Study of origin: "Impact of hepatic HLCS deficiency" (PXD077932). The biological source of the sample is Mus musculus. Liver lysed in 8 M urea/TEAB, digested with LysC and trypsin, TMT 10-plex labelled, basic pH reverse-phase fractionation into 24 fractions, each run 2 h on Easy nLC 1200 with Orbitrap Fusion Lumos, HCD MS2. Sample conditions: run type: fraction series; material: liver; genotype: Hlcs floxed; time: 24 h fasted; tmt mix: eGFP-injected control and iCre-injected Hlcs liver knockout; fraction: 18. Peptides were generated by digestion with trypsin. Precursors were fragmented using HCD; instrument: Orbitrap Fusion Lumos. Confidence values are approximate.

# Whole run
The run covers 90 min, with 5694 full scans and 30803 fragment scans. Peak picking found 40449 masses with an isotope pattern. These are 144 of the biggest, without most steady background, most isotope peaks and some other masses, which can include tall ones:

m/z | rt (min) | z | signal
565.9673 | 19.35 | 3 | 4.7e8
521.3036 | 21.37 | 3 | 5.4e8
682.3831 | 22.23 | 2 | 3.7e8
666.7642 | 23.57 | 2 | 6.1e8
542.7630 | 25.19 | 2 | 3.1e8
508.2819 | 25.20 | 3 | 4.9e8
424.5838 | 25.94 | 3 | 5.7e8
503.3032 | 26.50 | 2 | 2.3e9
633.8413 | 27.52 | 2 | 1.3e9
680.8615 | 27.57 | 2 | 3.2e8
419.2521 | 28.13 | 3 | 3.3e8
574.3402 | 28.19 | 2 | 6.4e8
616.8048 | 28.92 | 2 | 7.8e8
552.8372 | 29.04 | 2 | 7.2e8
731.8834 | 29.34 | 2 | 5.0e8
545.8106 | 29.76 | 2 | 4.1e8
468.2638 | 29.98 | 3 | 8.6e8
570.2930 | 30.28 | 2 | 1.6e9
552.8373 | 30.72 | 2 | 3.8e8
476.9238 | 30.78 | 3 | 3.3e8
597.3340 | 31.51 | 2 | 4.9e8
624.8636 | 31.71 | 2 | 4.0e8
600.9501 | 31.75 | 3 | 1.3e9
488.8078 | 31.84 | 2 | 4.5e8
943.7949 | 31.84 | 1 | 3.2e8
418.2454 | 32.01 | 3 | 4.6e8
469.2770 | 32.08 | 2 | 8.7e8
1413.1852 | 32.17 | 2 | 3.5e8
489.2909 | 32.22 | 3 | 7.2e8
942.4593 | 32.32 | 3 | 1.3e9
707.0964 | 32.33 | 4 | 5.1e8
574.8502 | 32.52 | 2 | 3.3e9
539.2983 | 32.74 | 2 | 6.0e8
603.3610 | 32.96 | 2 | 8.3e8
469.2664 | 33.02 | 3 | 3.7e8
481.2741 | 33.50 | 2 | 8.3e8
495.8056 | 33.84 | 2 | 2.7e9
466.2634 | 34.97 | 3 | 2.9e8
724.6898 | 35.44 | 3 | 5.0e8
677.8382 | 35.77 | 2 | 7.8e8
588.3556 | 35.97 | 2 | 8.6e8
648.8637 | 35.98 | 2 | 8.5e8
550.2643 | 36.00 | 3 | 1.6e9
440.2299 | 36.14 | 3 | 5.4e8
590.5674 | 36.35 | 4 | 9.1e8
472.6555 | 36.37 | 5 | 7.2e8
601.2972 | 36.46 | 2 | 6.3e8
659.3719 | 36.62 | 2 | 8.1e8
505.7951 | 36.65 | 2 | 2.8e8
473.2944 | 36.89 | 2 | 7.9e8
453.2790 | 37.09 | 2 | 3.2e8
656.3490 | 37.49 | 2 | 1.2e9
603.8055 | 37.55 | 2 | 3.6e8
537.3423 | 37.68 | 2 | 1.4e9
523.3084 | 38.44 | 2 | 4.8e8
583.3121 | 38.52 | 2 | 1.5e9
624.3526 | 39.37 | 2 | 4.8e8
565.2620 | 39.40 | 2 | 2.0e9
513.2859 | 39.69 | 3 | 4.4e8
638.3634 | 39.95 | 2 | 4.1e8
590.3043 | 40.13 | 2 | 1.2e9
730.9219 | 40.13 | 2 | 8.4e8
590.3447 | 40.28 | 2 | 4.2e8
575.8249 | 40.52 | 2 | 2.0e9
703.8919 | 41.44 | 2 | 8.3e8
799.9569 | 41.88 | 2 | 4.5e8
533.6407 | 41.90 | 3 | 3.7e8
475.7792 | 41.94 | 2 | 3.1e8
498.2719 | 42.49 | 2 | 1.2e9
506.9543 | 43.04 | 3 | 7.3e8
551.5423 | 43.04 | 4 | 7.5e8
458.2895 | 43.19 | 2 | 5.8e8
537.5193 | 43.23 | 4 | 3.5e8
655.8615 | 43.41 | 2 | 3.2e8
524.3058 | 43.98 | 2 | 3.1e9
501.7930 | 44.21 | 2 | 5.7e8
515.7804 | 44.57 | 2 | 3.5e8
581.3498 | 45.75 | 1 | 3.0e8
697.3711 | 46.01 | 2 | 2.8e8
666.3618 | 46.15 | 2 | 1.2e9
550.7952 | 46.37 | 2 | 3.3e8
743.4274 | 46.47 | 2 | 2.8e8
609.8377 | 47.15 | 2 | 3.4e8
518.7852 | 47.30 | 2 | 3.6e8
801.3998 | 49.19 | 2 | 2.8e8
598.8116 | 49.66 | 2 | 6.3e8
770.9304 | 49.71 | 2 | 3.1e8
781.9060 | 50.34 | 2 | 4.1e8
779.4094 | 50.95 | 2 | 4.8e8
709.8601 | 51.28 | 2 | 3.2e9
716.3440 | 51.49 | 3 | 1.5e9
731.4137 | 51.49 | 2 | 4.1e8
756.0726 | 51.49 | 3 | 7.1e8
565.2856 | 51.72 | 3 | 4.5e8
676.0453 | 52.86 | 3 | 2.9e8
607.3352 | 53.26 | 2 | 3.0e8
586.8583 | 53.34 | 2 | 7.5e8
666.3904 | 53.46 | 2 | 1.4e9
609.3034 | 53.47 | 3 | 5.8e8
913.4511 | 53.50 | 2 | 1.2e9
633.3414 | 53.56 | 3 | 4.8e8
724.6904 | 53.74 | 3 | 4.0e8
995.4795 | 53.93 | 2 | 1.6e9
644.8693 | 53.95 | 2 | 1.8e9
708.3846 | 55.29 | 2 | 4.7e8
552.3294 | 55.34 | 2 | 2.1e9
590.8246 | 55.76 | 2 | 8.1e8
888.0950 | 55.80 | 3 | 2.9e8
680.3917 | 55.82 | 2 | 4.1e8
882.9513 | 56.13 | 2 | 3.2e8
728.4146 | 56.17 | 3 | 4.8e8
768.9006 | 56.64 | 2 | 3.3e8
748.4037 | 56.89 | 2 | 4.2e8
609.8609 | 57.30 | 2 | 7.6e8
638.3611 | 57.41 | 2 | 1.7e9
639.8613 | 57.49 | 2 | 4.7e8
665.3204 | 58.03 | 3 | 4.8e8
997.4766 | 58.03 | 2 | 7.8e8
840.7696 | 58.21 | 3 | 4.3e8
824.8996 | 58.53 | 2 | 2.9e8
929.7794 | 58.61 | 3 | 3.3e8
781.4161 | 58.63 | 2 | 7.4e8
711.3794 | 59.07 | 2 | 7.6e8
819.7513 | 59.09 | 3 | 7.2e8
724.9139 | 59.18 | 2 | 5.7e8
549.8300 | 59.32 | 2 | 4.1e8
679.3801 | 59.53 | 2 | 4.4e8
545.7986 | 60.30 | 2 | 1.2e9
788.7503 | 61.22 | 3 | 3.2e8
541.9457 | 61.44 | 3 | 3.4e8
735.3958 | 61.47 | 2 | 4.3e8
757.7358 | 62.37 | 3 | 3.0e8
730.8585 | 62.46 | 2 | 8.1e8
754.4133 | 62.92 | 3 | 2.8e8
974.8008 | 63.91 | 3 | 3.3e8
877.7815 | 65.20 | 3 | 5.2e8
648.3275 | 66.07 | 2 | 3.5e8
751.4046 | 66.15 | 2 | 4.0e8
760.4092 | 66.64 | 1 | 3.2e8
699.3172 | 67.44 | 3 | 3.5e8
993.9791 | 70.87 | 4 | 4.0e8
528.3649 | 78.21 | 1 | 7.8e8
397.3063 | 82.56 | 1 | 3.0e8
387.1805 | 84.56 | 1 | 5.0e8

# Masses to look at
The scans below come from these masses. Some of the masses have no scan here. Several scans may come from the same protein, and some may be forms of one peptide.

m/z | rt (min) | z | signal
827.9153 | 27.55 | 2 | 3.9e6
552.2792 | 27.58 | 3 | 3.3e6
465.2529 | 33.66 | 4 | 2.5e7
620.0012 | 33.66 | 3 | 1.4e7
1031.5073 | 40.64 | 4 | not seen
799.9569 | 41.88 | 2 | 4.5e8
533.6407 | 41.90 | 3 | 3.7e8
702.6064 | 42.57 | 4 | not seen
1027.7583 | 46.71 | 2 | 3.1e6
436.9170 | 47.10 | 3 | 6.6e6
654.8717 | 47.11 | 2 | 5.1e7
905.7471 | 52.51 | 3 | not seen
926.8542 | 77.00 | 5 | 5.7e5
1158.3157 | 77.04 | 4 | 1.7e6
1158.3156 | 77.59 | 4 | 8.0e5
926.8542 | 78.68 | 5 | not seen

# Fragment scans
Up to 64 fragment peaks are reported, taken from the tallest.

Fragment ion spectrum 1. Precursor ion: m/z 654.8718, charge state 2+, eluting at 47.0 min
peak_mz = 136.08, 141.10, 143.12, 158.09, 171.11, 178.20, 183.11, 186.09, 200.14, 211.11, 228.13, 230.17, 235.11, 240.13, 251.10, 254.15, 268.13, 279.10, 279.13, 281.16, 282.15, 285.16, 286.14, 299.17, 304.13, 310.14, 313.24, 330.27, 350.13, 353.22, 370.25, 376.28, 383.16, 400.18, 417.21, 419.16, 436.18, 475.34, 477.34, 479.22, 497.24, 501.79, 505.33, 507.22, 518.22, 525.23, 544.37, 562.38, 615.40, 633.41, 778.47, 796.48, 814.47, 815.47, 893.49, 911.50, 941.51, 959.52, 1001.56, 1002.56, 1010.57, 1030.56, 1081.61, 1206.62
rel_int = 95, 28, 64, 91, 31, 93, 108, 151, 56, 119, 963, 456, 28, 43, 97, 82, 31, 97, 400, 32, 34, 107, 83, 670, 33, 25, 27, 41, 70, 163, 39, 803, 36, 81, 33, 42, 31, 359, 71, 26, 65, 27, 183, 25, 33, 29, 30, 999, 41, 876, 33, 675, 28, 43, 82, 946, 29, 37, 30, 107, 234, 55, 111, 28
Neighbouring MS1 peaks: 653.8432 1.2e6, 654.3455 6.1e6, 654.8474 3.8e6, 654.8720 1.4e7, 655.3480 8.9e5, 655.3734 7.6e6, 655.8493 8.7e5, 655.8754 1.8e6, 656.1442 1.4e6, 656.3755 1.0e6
Fragment ions:
- y1, 376.28
- y2, 475.34
- y3, 562.38
- y4, 633.41
- y5, 796.48
- y6, 911.50
- y7, 1010.57
- y8, 1081.61
- b2, 228.13
- b3, 299.17
- y3-H2O, 544.37
- y4-H2O, 615.40
- y5-H2O, 778.47
- y6-H2O, 893.49
- b2-NH3, 211.11
- b3-H2O, 281.16
- b3-NH3, 282.15
- a2, 200.14
- AV-CO internal, 143.12
- NA-CO internal, 158.09
- AV internal, 171.11
- NA internal, 186.09
- YA internal, 235.11
- DY-CO internal, 251.10
- DY internal, 279.10
- NAV internal, 285.16
- AVD internal, 286.14
- DYA internal, 350.13
- NAVD internal, 400.18
- imm Y, 136.08
- tag ion, 230.17
Likeliest peptide: INAVDYASVK(tmt) [99%]

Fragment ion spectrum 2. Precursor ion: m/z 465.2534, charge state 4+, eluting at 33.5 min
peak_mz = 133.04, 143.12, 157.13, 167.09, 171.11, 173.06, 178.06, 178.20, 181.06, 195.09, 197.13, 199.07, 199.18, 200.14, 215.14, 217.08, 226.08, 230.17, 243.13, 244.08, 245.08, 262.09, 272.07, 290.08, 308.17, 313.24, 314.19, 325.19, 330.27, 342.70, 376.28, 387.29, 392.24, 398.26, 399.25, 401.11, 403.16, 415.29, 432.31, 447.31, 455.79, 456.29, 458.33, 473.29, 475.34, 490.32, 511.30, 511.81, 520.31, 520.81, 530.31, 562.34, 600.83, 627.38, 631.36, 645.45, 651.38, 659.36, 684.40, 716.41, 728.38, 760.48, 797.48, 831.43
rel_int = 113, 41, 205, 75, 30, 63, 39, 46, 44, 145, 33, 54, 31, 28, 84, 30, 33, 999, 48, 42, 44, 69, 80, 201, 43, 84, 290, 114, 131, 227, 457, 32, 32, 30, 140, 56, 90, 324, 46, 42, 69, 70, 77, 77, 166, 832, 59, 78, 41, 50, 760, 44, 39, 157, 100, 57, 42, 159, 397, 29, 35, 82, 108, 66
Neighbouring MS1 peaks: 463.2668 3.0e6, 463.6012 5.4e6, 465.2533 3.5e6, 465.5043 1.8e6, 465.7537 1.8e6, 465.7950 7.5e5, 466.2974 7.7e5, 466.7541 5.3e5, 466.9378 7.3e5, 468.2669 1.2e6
Fragment ions:
- y1, 376.28
- y2, 490.32
- y3, 627.38
- y3++, 314.19
- y4, 684.40
- y4++, 342.70
- y5, 797.48
- y5++, 399.25
- y6++, 455.79
- y7++, 520.31
- b2, 415.29
- b3, 530.31
- b4, 659.36
- y2-NH3, 473.29
- y7-H2O++, 511.30
- b2-NH3, 398.26
- a1, 330.27
- a2, 387.29
- a4, 631.36
- LG-CO internal, 143.12
- GH-CO internal, 167.09
- LG internal, 171.11
- GD internal, 173.06
- GH internal, 195.09
- EL-CO internal, 215.14
- DE-CO internal, 217.08
- EL internal, 243.13
- DE internal, 245.08
- EC(cam)-CO internal, 262.09
- EC(cam)-H2O internal, 272.07
- EC(cam) internal, 290.08
- LGH internal, 308.17
- C(cam)EL internal, 403.16
- imm C(cam), 133.04
- tag ion, 230.17
- y6++ isotope, 456.29
- y7++ isotope, 520.81
Likeliest peptide: K(tmt)GDEC(cam)ELLGHNK(tmt) [95%] or (tmt)-KGDEC(cam)ELLGHNK(tmt) [5%]
The peaks do not settle the modification site.

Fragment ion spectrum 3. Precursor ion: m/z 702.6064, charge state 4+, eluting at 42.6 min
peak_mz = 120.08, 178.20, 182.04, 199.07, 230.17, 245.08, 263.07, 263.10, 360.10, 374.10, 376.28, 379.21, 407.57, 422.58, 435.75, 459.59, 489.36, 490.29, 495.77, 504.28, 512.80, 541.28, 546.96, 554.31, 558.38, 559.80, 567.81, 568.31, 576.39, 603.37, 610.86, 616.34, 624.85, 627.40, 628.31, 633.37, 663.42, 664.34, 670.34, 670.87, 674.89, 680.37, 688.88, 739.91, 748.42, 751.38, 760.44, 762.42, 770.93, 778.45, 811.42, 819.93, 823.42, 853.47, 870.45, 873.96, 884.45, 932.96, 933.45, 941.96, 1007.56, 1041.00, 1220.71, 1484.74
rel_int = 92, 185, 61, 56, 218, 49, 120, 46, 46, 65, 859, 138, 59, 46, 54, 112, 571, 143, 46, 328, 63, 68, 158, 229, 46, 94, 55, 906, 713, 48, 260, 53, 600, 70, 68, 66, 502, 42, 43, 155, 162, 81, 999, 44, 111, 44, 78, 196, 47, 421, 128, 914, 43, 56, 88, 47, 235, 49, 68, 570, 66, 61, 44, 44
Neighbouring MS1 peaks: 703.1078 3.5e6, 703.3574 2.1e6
Fragment ions:
- y1, 376.28
- y2, 489.36
- y3, 576.39
- y4, 663.42
- y5, 778.45
- b6++, 435.75
- b7, 1007.56
- b7++, 504.28
- b8++, 568.31
- b8+++, 379.21
- b9++, 624.85
- b10++, 688.88
- b10+++, 459.59
- b11++, 762.42
- b12++, 819.93
- b12+++, 546.96
- b13++, 884.45
- b14++, 941.96
- b14+++, 628.31
- y3-H2O, 558.38
- y5-H2O, 760.44
- b6-NH3, 853.47
- b7-NH3++, 495.77
- b8-NH3++, 559.80
- b9-NH3++, 616.34
- b10-NH3++, 680.37
- b12-NH3++, 811.42
- b14-H2O++, 932.96
- b14-NH3++, 933.45
- DE internal, 245.08
- DM(ox) internal, 263.07
- FD internal, 263.10
- DED internal, 360.10
- imm F, 120.08
- tag ion, 230.17
Likeliest peptide: (tmt)-ASTRPQHQIQFDEDM(ox)DSSLK(tmt) [99%]

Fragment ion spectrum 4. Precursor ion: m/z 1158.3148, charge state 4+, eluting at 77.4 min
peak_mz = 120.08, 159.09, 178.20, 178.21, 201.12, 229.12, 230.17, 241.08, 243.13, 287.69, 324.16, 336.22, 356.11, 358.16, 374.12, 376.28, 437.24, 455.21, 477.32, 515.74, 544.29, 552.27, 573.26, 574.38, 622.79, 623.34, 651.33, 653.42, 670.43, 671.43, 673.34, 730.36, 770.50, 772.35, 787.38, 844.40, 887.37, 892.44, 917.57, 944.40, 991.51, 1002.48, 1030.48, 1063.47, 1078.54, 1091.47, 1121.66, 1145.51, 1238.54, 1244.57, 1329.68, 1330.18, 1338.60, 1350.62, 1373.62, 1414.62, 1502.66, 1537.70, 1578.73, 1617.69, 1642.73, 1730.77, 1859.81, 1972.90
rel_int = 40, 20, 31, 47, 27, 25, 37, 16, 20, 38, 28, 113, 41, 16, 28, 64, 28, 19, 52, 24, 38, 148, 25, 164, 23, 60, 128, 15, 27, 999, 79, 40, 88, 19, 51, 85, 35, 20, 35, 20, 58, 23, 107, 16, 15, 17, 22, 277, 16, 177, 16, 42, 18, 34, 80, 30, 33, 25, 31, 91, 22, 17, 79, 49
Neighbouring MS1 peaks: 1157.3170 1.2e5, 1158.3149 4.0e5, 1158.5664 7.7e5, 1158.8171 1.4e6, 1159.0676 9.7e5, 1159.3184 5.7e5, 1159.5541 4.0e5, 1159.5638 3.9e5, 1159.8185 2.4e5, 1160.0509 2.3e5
Fragment ions:
- y1, 376.28
- y2, 477.32
- y3, 574.38
- y3++, 287.69
- y4, 671.43
- y4++, 336.22
- y5, 770.50
- y6, 917.57
- y8, 1121.66
- y24++, 1329.68
- b3, 544.29
- b4, 673.34
- b5, 730.36
- b6, 787.38
- b7, 844.40
- b8, 1030.48
- b9, 1145.51
- b10, 1244.57
- b11, 1373.62
- b12, 1502.66
- b13, 1617.69
- b14, 1730.77
- b15, 1859.81
- b16, 1972.90
- y4-H2O, 653.42
- a8, 1002.48
- VE-CO internal, 201.12
- VE internal, 229.12
- LE internal, 243.13
- PPE internal, 324.16
- EED-H2O internal, 356.11
- VEE internal, 358.16
- EED internal, 374.12
- ELPP internal, 437.24
- PELD internal, 455.21
- PPELD internal, 552.27
- PPELDV internal, 651.33
- imm F, 120.08
- imm W, 159.09
- tag ion, 230.17
- y24++ isotope, 1330.18
Likeliest peptide: (tmt)-GQEEGGGWDVEEDLELPPELDVPSGVSGSAEDGFFVPPTK(tmt) [99%]

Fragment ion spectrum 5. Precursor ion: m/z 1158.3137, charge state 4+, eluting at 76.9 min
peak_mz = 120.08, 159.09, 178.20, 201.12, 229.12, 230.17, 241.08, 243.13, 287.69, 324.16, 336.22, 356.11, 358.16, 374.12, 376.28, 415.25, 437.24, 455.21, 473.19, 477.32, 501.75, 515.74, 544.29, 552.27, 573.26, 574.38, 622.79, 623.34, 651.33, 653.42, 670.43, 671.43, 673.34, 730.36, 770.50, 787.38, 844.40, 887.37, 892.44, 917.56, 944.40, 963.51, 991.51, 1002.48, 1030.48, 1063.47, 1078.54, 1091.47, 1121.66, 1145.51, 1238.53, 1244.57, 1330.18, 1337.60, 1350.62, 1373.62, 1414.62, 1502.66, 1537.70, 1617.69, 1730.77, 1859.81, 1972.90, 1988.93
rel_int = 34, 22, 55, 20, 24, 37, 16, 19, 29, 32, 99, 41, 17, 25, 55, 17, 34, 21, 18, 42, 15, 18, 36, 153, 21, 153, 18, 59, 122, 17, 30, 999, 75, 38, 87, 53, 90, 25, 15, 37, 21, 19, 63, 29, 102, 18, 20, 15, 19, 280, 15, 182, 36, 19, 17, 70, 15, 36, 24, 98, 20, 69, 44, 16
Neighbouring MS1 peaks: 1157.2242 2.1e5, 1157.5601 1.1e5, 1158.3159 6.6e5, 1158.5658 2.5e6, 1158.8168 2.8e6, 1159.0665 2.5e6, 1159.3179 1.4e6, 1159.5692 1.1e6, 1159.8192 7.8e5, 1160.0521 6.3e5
The same precursor as scan 4 and at about the same time. Shared peaks include that scan's y2, y3, y3++, y4, y4++, y5, y6 and y8.
Fragment ions:
- y1, 376.28
- y2, 477.32
- y3, 574.38
- y3++, 287.69
- y4, 671.43
- y4++, 336.22
- y5, 770.50
- y6, 917.56
- y8, 1121.66
- b2, 415.25
- b3, 544.29
- b4, 673.34
- b5, 730.36
- b6, 787.38
- b7, 844.40
- b8, 1030.48
- b9, 1145.51
- b10, 1244.57
- b11, 1373.62
- b12, 1502.66
- b13, 1617.69
- b14, 1730.77
- b15, 1859.81
- b16, 1972.90
- y4-H2O, 653.42
- a8, 1002.48
- VE-CO internal, 201.12
- VE internal, 229.12
- LE internal, 243.13
- PPE internal, 324.16
- EED-H2O internal, 356.11
- VEE internal, 358.16
- EED internal, 374.12
- ELPP internal, 437.24
- PELD internal, 455.21
- DVEE internal, 473.19
- PPELD internal, 552.27
- PPELDV internal, 651.33
- imm F, 120.08
- imm W, 159.09
- tag ion, 230.17
Likeliest peptide: (tmt)-GQEEGGGWDVEEDLELPPELDVPSGVSGSAEDGFFVPPTK(tmt) [99%]

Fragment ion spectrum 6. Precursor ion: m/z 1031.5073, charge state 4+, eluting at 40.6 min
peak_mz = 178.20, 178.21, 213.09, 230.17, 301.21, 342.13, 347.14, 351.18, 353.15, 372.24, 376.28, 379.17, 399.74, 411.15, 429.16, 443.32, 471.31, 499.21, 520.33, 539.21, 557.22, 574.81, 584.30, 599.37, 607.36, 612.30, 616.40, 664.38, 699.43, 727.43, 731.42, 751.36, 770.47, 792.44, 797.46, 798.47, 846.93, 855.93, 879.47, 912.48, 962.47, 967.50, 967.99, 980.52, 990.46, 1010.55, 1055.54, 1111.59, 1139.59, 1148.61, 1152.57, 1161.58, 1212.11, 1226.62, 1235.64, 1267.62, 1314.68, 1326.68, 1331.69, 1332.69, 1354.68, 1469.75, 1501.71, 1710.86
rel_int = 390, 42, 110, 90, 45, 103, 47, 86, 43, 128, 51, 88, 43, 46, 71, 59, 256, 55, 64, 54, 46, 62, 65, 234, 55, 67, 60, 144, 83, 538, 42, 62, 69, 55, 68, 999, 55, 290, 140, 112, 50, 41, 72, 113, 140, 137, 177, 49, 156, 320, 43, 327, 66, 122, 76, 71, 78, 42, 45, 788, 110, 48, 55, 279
Fragment ions:
- y1, 376.28
- y3, 520.33
- y4, 607.36
- y5, 664.38
- y6, 792.44
- y7, 879.47
- y8, 980.52
- y10, 1148.61
- y10++, 574.81
- y11, 1235.64
- y12, 1332.69
- y13, 1469.75
- y16, 1710.86
- y16++, 855.93
- y17++, 912.48
- y20++, 1055.54
- y22++, 1161.58
- y23++, 1212.11
- b1, 301.21
- b2, 372.24
- b3, 471.31
- b4, 599.37
- b5, 727.43
- b6, 798.47
- b8, 1010.55
- b9, 1139.59
- b10, 1226.62
- b11, 1354.68
- b12, 1501.71
- y12-H2O, 1314.68
- y16-H2O++, 846.93
- y18-H2O++, 967.50
- y18-NH3++, 967.99
- y22-H2O++, 1152.57
- y24-NH3++, 1267.62
- a3, 443.32
- a5, 699.43
- a6, 770.47
- a9, 1111.59
- a11, 1326.68
- PD internal, 213.09
- PDE internal, 342.13
- QM(ox)A internal, 347.14
- PSGH internal, 379.17
- PDES internal, 429.16
- PDGTQ internal, 499.21
- PDESQ internal, 557.22
- PDGTQL internal, 612.30
- tag ion, 230.17
Likeliest peptide: (tmt)-AAVQQAPDESQM(ox)AQTPDGTQLPSGHPSPATSQGSGSK(tmt) [99%]

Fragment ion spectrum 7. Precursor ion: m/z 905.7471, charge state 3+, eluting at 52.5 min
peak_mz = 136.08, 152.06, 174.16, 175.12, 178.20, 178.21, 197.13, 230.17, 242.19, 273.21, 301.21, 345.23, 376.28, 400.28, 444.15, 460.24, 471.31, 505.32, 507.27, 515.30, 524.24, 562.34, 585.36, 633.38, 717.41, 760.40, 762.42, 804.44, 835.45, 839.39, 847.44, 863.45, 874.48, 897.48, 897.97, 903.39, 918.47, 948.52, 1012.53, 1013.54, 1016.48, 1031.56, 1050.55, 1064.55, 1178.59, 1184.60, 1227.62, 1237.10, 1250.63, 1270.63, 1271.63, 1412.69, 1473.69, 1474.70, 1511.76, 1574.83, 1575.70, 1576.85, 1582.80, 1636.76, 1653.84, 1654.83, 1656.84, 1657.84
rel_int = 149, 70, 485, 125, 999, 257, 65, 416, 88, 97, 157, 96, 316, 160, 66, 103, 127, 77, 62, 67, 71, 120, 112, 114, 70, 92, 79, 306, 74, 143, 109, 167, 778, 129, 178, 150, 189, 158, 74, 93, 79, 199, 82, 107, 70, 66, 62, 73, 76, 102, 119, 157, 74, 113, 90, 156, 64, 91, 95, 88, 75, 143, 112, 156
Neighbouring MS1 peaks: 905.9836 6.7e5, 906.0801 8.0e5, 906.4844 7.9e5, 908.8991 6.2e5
Fragment ions:
- y1, 175.12
- y3, 345.23
- y6, 717.41
- y7, 804.44
- y9, 1012.53
- y12, 1270.63
- b2, 524.24
- b2-CH4SO, 460.24
- b6-CH4SO, 903.39
- b7-CH4SO, 1016.48
- imm Y, 136.08
- tag ion, 230.17
- y9 isotope, 1013.54
- y12 isotope, 1271.63
Likeliest peptide: (tmt)-M(ox)M(ox)PGC(cam)EIYSDSGNHASMIQGIR [90%]

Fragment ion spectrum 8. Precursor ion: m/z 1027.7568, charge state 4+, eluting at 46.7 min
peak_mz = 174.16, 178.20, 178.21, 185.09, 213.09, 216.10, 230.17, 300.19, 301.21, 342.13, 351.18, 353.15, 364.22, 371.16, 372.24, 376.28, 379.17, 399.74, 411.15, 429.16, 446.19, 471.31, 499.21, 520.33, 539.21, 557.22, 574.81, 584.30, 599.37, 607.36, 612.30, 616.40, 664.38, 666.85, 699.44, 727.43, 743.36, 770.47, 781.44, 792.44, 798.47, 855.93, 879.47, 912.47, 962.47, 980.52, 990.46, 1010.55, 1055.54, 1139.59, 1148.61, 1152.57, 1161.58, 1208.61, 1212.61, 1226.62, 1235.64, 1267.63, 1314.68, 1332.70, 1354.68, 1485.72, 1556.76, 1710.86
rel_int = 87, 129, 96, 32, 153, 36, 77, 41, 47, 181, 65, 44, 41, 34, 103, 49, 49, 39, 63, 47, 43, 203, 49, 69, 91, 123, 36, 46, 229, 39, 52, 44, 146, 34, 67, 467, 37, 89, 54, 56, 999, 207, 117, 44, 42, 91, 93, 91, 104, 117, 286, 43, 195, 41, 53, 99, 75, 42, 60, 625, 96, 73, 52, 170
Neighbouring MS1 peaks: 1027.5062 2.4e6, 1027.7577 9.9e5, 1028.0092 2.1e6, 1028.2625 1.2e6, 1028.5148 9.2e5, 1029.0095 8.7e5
Fragment ions:
- y1, 376.28
- y3, 520.33
- y4, 607.36
- y5, 664.38
- y6, 792.44
- y7, 879.47
- y8, 980.52
- y10, 1148.61
- y10++, 574.81
- y11, 1235.64
- y12, 1332.70
- y12++, 666.85
- y16, 1710.86
- y16++, 855.93
- y17++, 912.47
- y20++, 1055.54
- y22++, 1161.58
- b1, 301.21
- b2, 372.24
- b3, 471.31
- b4, 599.37
- b5, 727.43
- b6, 798.47
- b8, 1010.55
- b9, 1139.59
- b10, 1226.62
- b11, 1354.68
- b12, 1485.72
- b13, 1556.76
- y12-H2O, 1314.68
- y22-H2O++, 1152.57
- y24-NH3++, 1267.63
- b6-NH3, 781.44
- b10-H2O, 1208.61
- a5, 699.44
- a6, 770.47
- PS internal, 185.09
- PD internal, 213.09
- SQ internal, 216.10
- PDE internal, 342.13
- TPDG internal, 371.16
- PSGH internal, 379.17
- PDES internal, 429.16
- PDGTQ internal, 499.21
- PDESQ internal, 557.22
- PDGTQL internal, 612.30
- tag ion, 230.17
Likeliest peptide: (tmt)-AAVQQAPDESQMAQTPDGTQLPSGHPSPATSQGSGSK(tmt) with an M+1 precursor [95%]

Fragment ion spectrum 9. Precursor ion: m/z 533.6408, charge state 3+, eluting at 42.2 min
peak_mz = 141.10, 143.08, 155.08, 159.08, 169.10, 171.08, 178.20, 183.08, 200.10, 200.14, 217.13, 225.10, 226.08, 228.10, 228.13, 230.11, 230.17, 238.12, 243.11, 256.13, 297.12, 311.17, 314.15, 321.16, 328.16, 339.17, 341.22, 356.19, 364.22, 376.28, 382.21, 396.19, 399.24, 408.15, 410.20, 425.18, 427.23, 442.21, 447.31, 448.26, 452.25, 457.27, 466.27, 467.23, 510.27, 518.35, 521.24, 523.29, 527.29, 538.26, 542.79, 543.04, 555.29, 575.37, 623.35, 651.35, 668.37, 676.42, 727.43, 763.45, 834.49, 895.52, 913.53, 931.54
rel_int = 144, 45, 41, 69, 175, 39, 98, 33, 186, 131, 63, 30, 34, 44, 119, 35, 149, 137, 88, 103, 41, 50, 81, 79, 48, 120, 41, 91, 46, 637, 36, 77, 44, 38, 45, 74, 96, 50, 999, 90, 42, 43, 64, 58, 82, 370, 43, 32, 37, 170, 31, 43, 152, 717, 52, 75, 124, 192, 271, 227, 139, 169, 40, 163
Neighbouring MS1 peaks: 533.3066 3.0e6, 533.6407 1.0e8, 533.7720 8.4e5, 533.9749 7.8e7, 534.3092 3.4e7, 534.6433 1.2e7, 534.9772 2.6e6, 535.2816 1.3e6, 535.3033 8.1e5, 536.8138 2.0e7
Fragment ions:
- y1, 376.28
- y2, 447.31
- y3, 518.35
- y4, 575.37
- y5, 676.42
- y6, 763.45
- y7, 834.49
- y8, 931.54
- y8++, 466.27
- b3, 200.10
- b4, 328.16
- b5, 442.21
- b6, 555.29
- b7, 668.37
- y8-H2O, 913.53
- y8-H2O++, 457.27
- b5-NH3, 425.18
- b6-NH3, 538.26
- b7-NH3, 651.35
- a6, 527.29
- PA-CO internal, 141.10
- AA internal, 143.08
- AS internal, 159.08
- PA internal, 169.10
- NI-CO internal, 200.14
- NI internal, 228.13
- TGA internal, 230.11
- PAS-H2O internal, 238.12
- QN internal, 243.11
- PAS internal, 256.13
- AQN internal, 314.15
- NII internal, 341.22
- QNI internal, 356.19
- AQNI internal, 427.23
- tag ion, 230.17
Likeliest peptide: GAAQNIIPASTGAAK(tmt) [99%]

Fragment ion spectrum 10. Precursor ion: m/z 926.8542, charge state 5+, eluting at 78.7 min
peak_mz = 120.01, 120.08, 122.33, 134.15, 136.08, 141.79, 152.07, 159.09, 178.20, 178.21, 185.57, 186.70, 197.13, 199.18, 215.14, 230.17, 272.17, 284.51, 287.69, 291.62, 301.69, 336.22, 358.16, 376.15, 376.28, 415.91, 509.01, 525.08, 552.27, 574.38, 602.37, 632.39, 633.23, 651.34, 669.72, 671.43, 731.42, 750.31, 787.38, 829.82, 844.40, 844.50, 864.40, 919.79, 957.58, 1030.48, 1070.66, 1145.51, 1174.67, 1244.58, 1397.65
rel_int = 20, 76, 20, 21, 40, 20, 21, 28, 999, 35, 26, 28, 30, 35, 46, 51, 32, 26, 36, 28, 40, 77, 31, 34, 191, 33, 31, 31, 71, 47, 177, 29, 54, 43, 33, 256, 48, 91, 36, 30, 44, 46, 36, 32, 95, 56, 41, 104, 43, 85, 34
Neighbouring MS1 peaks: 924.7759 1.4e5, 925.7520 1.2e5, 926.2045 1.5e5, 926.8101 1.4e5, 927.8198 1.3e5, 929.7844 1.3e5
Same neutral mass as scan 4, in a different charge state. The peaks in common include scan 4's b8, b9, b10, y1, y3, y3++, y4 and y4++.
Fragment ions:
- y1, 376.28
- y3, 574.38
- y3++, 287.69
- y4, 671.43
- y4++, 336.22
- b6, 787.38
- b7, 844.40
- b8, 1030.48
- b9, 1145.51
- b10, 1244.58
- VEE internal, 358.16
- PPELD internal, 552.27
- PPELDV internal, 651.34
- imm F, 120.08
- imm W, 159.09
- tag ion, 230.17
Likeliest peptide: (tmt)-GQEEGGGWDVEEDLELPPELDVPSGVSGSAEDGFFVPPTK(tmt) [60%]

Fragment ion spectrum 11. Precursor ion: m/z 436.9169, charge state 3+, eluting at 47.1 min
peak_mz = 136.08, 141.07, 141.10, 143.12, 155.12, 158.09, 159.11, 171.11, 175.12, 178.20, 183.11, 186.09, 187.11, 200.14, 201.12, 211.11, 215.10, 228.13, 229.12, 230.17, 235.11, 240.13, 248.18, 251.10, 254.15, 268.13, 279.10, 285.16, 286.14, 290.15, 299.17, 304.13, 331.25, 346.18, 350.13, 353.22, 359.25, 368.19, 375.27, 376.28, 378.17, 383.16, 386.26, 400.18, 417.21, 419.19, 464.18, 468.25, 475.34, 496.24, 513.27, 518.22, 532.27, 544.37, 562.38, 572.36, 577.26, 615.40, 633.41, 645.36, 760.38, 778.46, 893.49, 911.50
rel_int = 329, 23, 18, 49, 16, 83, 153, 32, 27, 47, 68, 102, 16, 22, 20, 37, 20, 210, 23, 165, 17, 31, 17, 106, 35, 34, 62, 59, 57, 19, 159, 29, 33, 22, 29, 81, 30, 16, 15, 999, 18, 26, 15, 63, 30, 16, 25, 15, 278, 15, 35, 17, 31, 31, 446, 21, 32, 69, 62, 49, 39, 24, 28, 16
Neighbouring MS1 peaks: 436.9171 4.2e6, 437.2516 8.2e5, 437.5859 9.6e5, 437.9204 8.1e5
Same neutral mass as scan 1, in a different charge state and at about the same time. Shared peaks include scan 1's b2, b3, y1, y2, y3, y4 and y6.
Fragment ions:
- y1, 376.28
- y2, 475.34
- y3, 562.38
- y4, 633.41
- y6, 911.50
- b2, 228.13
- b3, 299.17
- b5, 513.27
- y1-NH3, 359.25
- y3-H2O, 544.37
- y4-H2O, 615.40
- y5-H2O, 778.46
- y6-H2O, 893.49
- b2-NH3, 211.11
- b5-NH3, 496.24
- a2, 200.14
- AV-CO internal, 143.12
- NA-CO internal, 158.09
- SV-CO internal, 159.11
- AV internal, 171.11
- NA internal, 186.09
- SV internal, 187.11
- VD internal, 215.10
- YA internal, 235.11
- DY-CO internal, 251.10
- DY internal, 279.10
- NAV internal, 285.16
- AVD internal, 286.14
- DYA internal, 350.13
- VDY internal, 378.17
- NAVD internal, 400.18
- imm Y, 136.08
- tag ion, 230.17
Likeliest peptide: INAVDYASVK(tmt) [99%]

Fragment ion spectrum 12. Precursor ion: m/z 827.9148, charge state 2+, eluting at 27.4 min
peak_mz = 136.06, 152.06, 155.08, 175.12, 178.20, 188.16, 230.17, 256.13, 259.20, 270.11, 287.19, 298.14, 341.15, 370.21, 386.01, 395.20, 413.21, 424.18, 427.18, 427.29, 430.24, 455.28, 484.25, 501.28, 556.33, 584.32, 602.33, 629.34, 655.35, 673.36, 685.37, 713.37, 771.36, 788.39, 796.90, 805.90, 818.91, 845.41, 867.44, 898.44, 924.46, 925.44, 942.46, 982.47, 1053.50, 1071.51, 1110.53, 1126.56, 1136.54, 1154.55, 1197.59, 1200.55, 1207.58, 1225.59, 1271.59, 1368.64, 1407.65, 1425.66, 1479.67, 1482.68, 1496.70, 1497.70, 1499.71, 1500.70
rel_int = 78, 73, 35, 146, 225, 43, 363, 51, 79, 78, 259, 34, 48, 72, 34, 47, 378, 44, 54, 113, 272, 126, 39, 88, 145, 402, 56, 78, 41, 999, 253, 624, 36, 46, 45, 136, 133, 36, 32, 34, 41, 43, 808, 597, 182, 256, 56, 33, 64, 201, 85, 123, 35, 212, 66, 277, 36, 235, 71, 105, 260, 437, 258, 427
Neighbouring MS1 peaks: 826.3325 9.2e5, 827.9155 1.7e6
Fragment ions:
- y1, 175.12
- y4, 430.24
- y5, 501.28
- y6, 602.33
- y7, 673.36
- y8, 788.39
- y9, 845.41
- y10, 942.46
- y11, 1071.51
- y12, 1200.55
- y13, 1271.59
- y14, 1368.64
- b1, 287.19
- b3, 455.28
- b4, 584.32
- b5, 713.37
- b7, 867.44
- b8, 982.47
- b9, 1053.50
- b10, 1154.55
- b11, 1225.59
- y4-NH3, 413.21
- y5-NH3, 484.25
- y7-H2O, 655.35
- y8-NH3, 771.36
- y10-H2O, 924.46
- y10-NH3, 925.44
- b10-H2O, 1136.54
- b11-H2O, 1207.58
- a1, 259.20
- a3, 427.29
- a4, 556.33
- a5, 685.37
- a10, 1126.56
- a11, 1197.59
- prec-H2O++, 818.91
- PG internal, 155.08
- PGT internal, 256.13
- PGD internal, 270.11
- PAE internal, 298.14
- PGDA internal, 341.15
- PAEE internal, 427.18
- tag ion, 230.17
Likeliest peptide: (tmt)-GPAEEPGDATAPGTR [99%]

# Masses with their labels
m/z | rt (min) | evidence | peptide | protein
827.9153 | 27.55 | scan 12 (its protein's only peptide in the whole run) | (tmt)-GPAEEPGDATAPGTR | Sdhaf1 (rests on one peptide)
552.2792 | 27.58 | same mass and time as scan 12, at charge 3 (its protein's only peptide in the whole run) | (tmt)-GPAEEPGDATAPGTR | Sdhaf1 (rests on one peptide)
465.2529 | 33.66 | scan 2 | K(tmt)GDEC(cam)ELLGHNK(tmt) (site uncertain) | Tufm
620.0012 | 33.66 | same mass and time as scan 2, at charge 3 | K(tmt)GDEC(cam)ELLGHNK(tmt) (site uncertain) | Tufm
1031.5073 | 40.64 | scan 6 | (tmt)-AAVQQAPDESQM(ox)AQTPDGTQLPSGHPSPATSQGSGSK(tmt) | Alas1
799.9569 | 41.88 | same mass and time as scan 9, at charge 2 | GAAQNIIPASTGAAK(tmt) | Gapdh
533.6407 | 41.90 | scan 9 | GAAQNIIPASTGAAK(tmt) | Gapdh
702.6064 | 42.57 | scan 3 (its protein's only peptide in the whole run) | (tmt)-ASTRPQHQIQFDEDM(ox)DSSLK(tmt) | Mrps31 (rests on one peptide)
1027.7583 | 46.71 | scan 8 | (tmt)-AAVQQAPDESQMAQTPDGTQLPSGHPSPATSQGSGSK(tmt) with an M+1 precursor | Alas1
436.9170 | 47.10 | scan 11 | INAVDYASVK(tmt) | Abhd14b
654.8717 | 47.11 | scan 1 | INAVDYASVK(tmt) | Abhd14b
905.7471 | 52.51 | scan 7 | (tmt)-M(ox)M(ox)PGC(cam)EIYSDSGNHASMIQGIR | Alas1
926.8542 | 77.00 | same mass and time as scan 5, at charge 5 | (tmt)-GQEEGGGWDVEEDLELPPELDVPSGVSGSAEDGFFVPPTK(tmt) | Copa
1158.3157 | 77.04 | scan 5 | (tmt)-GQEEGGGWDVEEDLELPPELDVPSGVSGSAEDGFFVPPTK(tmt) | Copa
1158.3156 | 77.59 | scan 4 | (tmt)-GQEEGGGWDVEEDLELPPELDVPSGVSGSAEDGFFVPPTK(tmt) | Copa
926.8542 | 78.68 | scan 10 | (tmt)-GQEEGGGWDVEEDLELPPELDVPSGVSGSAEDGFFVPPTK(tmt) (uncertain) | Copa, if the peptide is right

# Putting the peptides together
- Scans 6, 7 and 8: 2 peptides of 5-aminolevulinate synthase, non-specific, mitochondrial (Alas1, Q8VC19). These scans cover residues 73-109 and 328-349 of its 642 residues.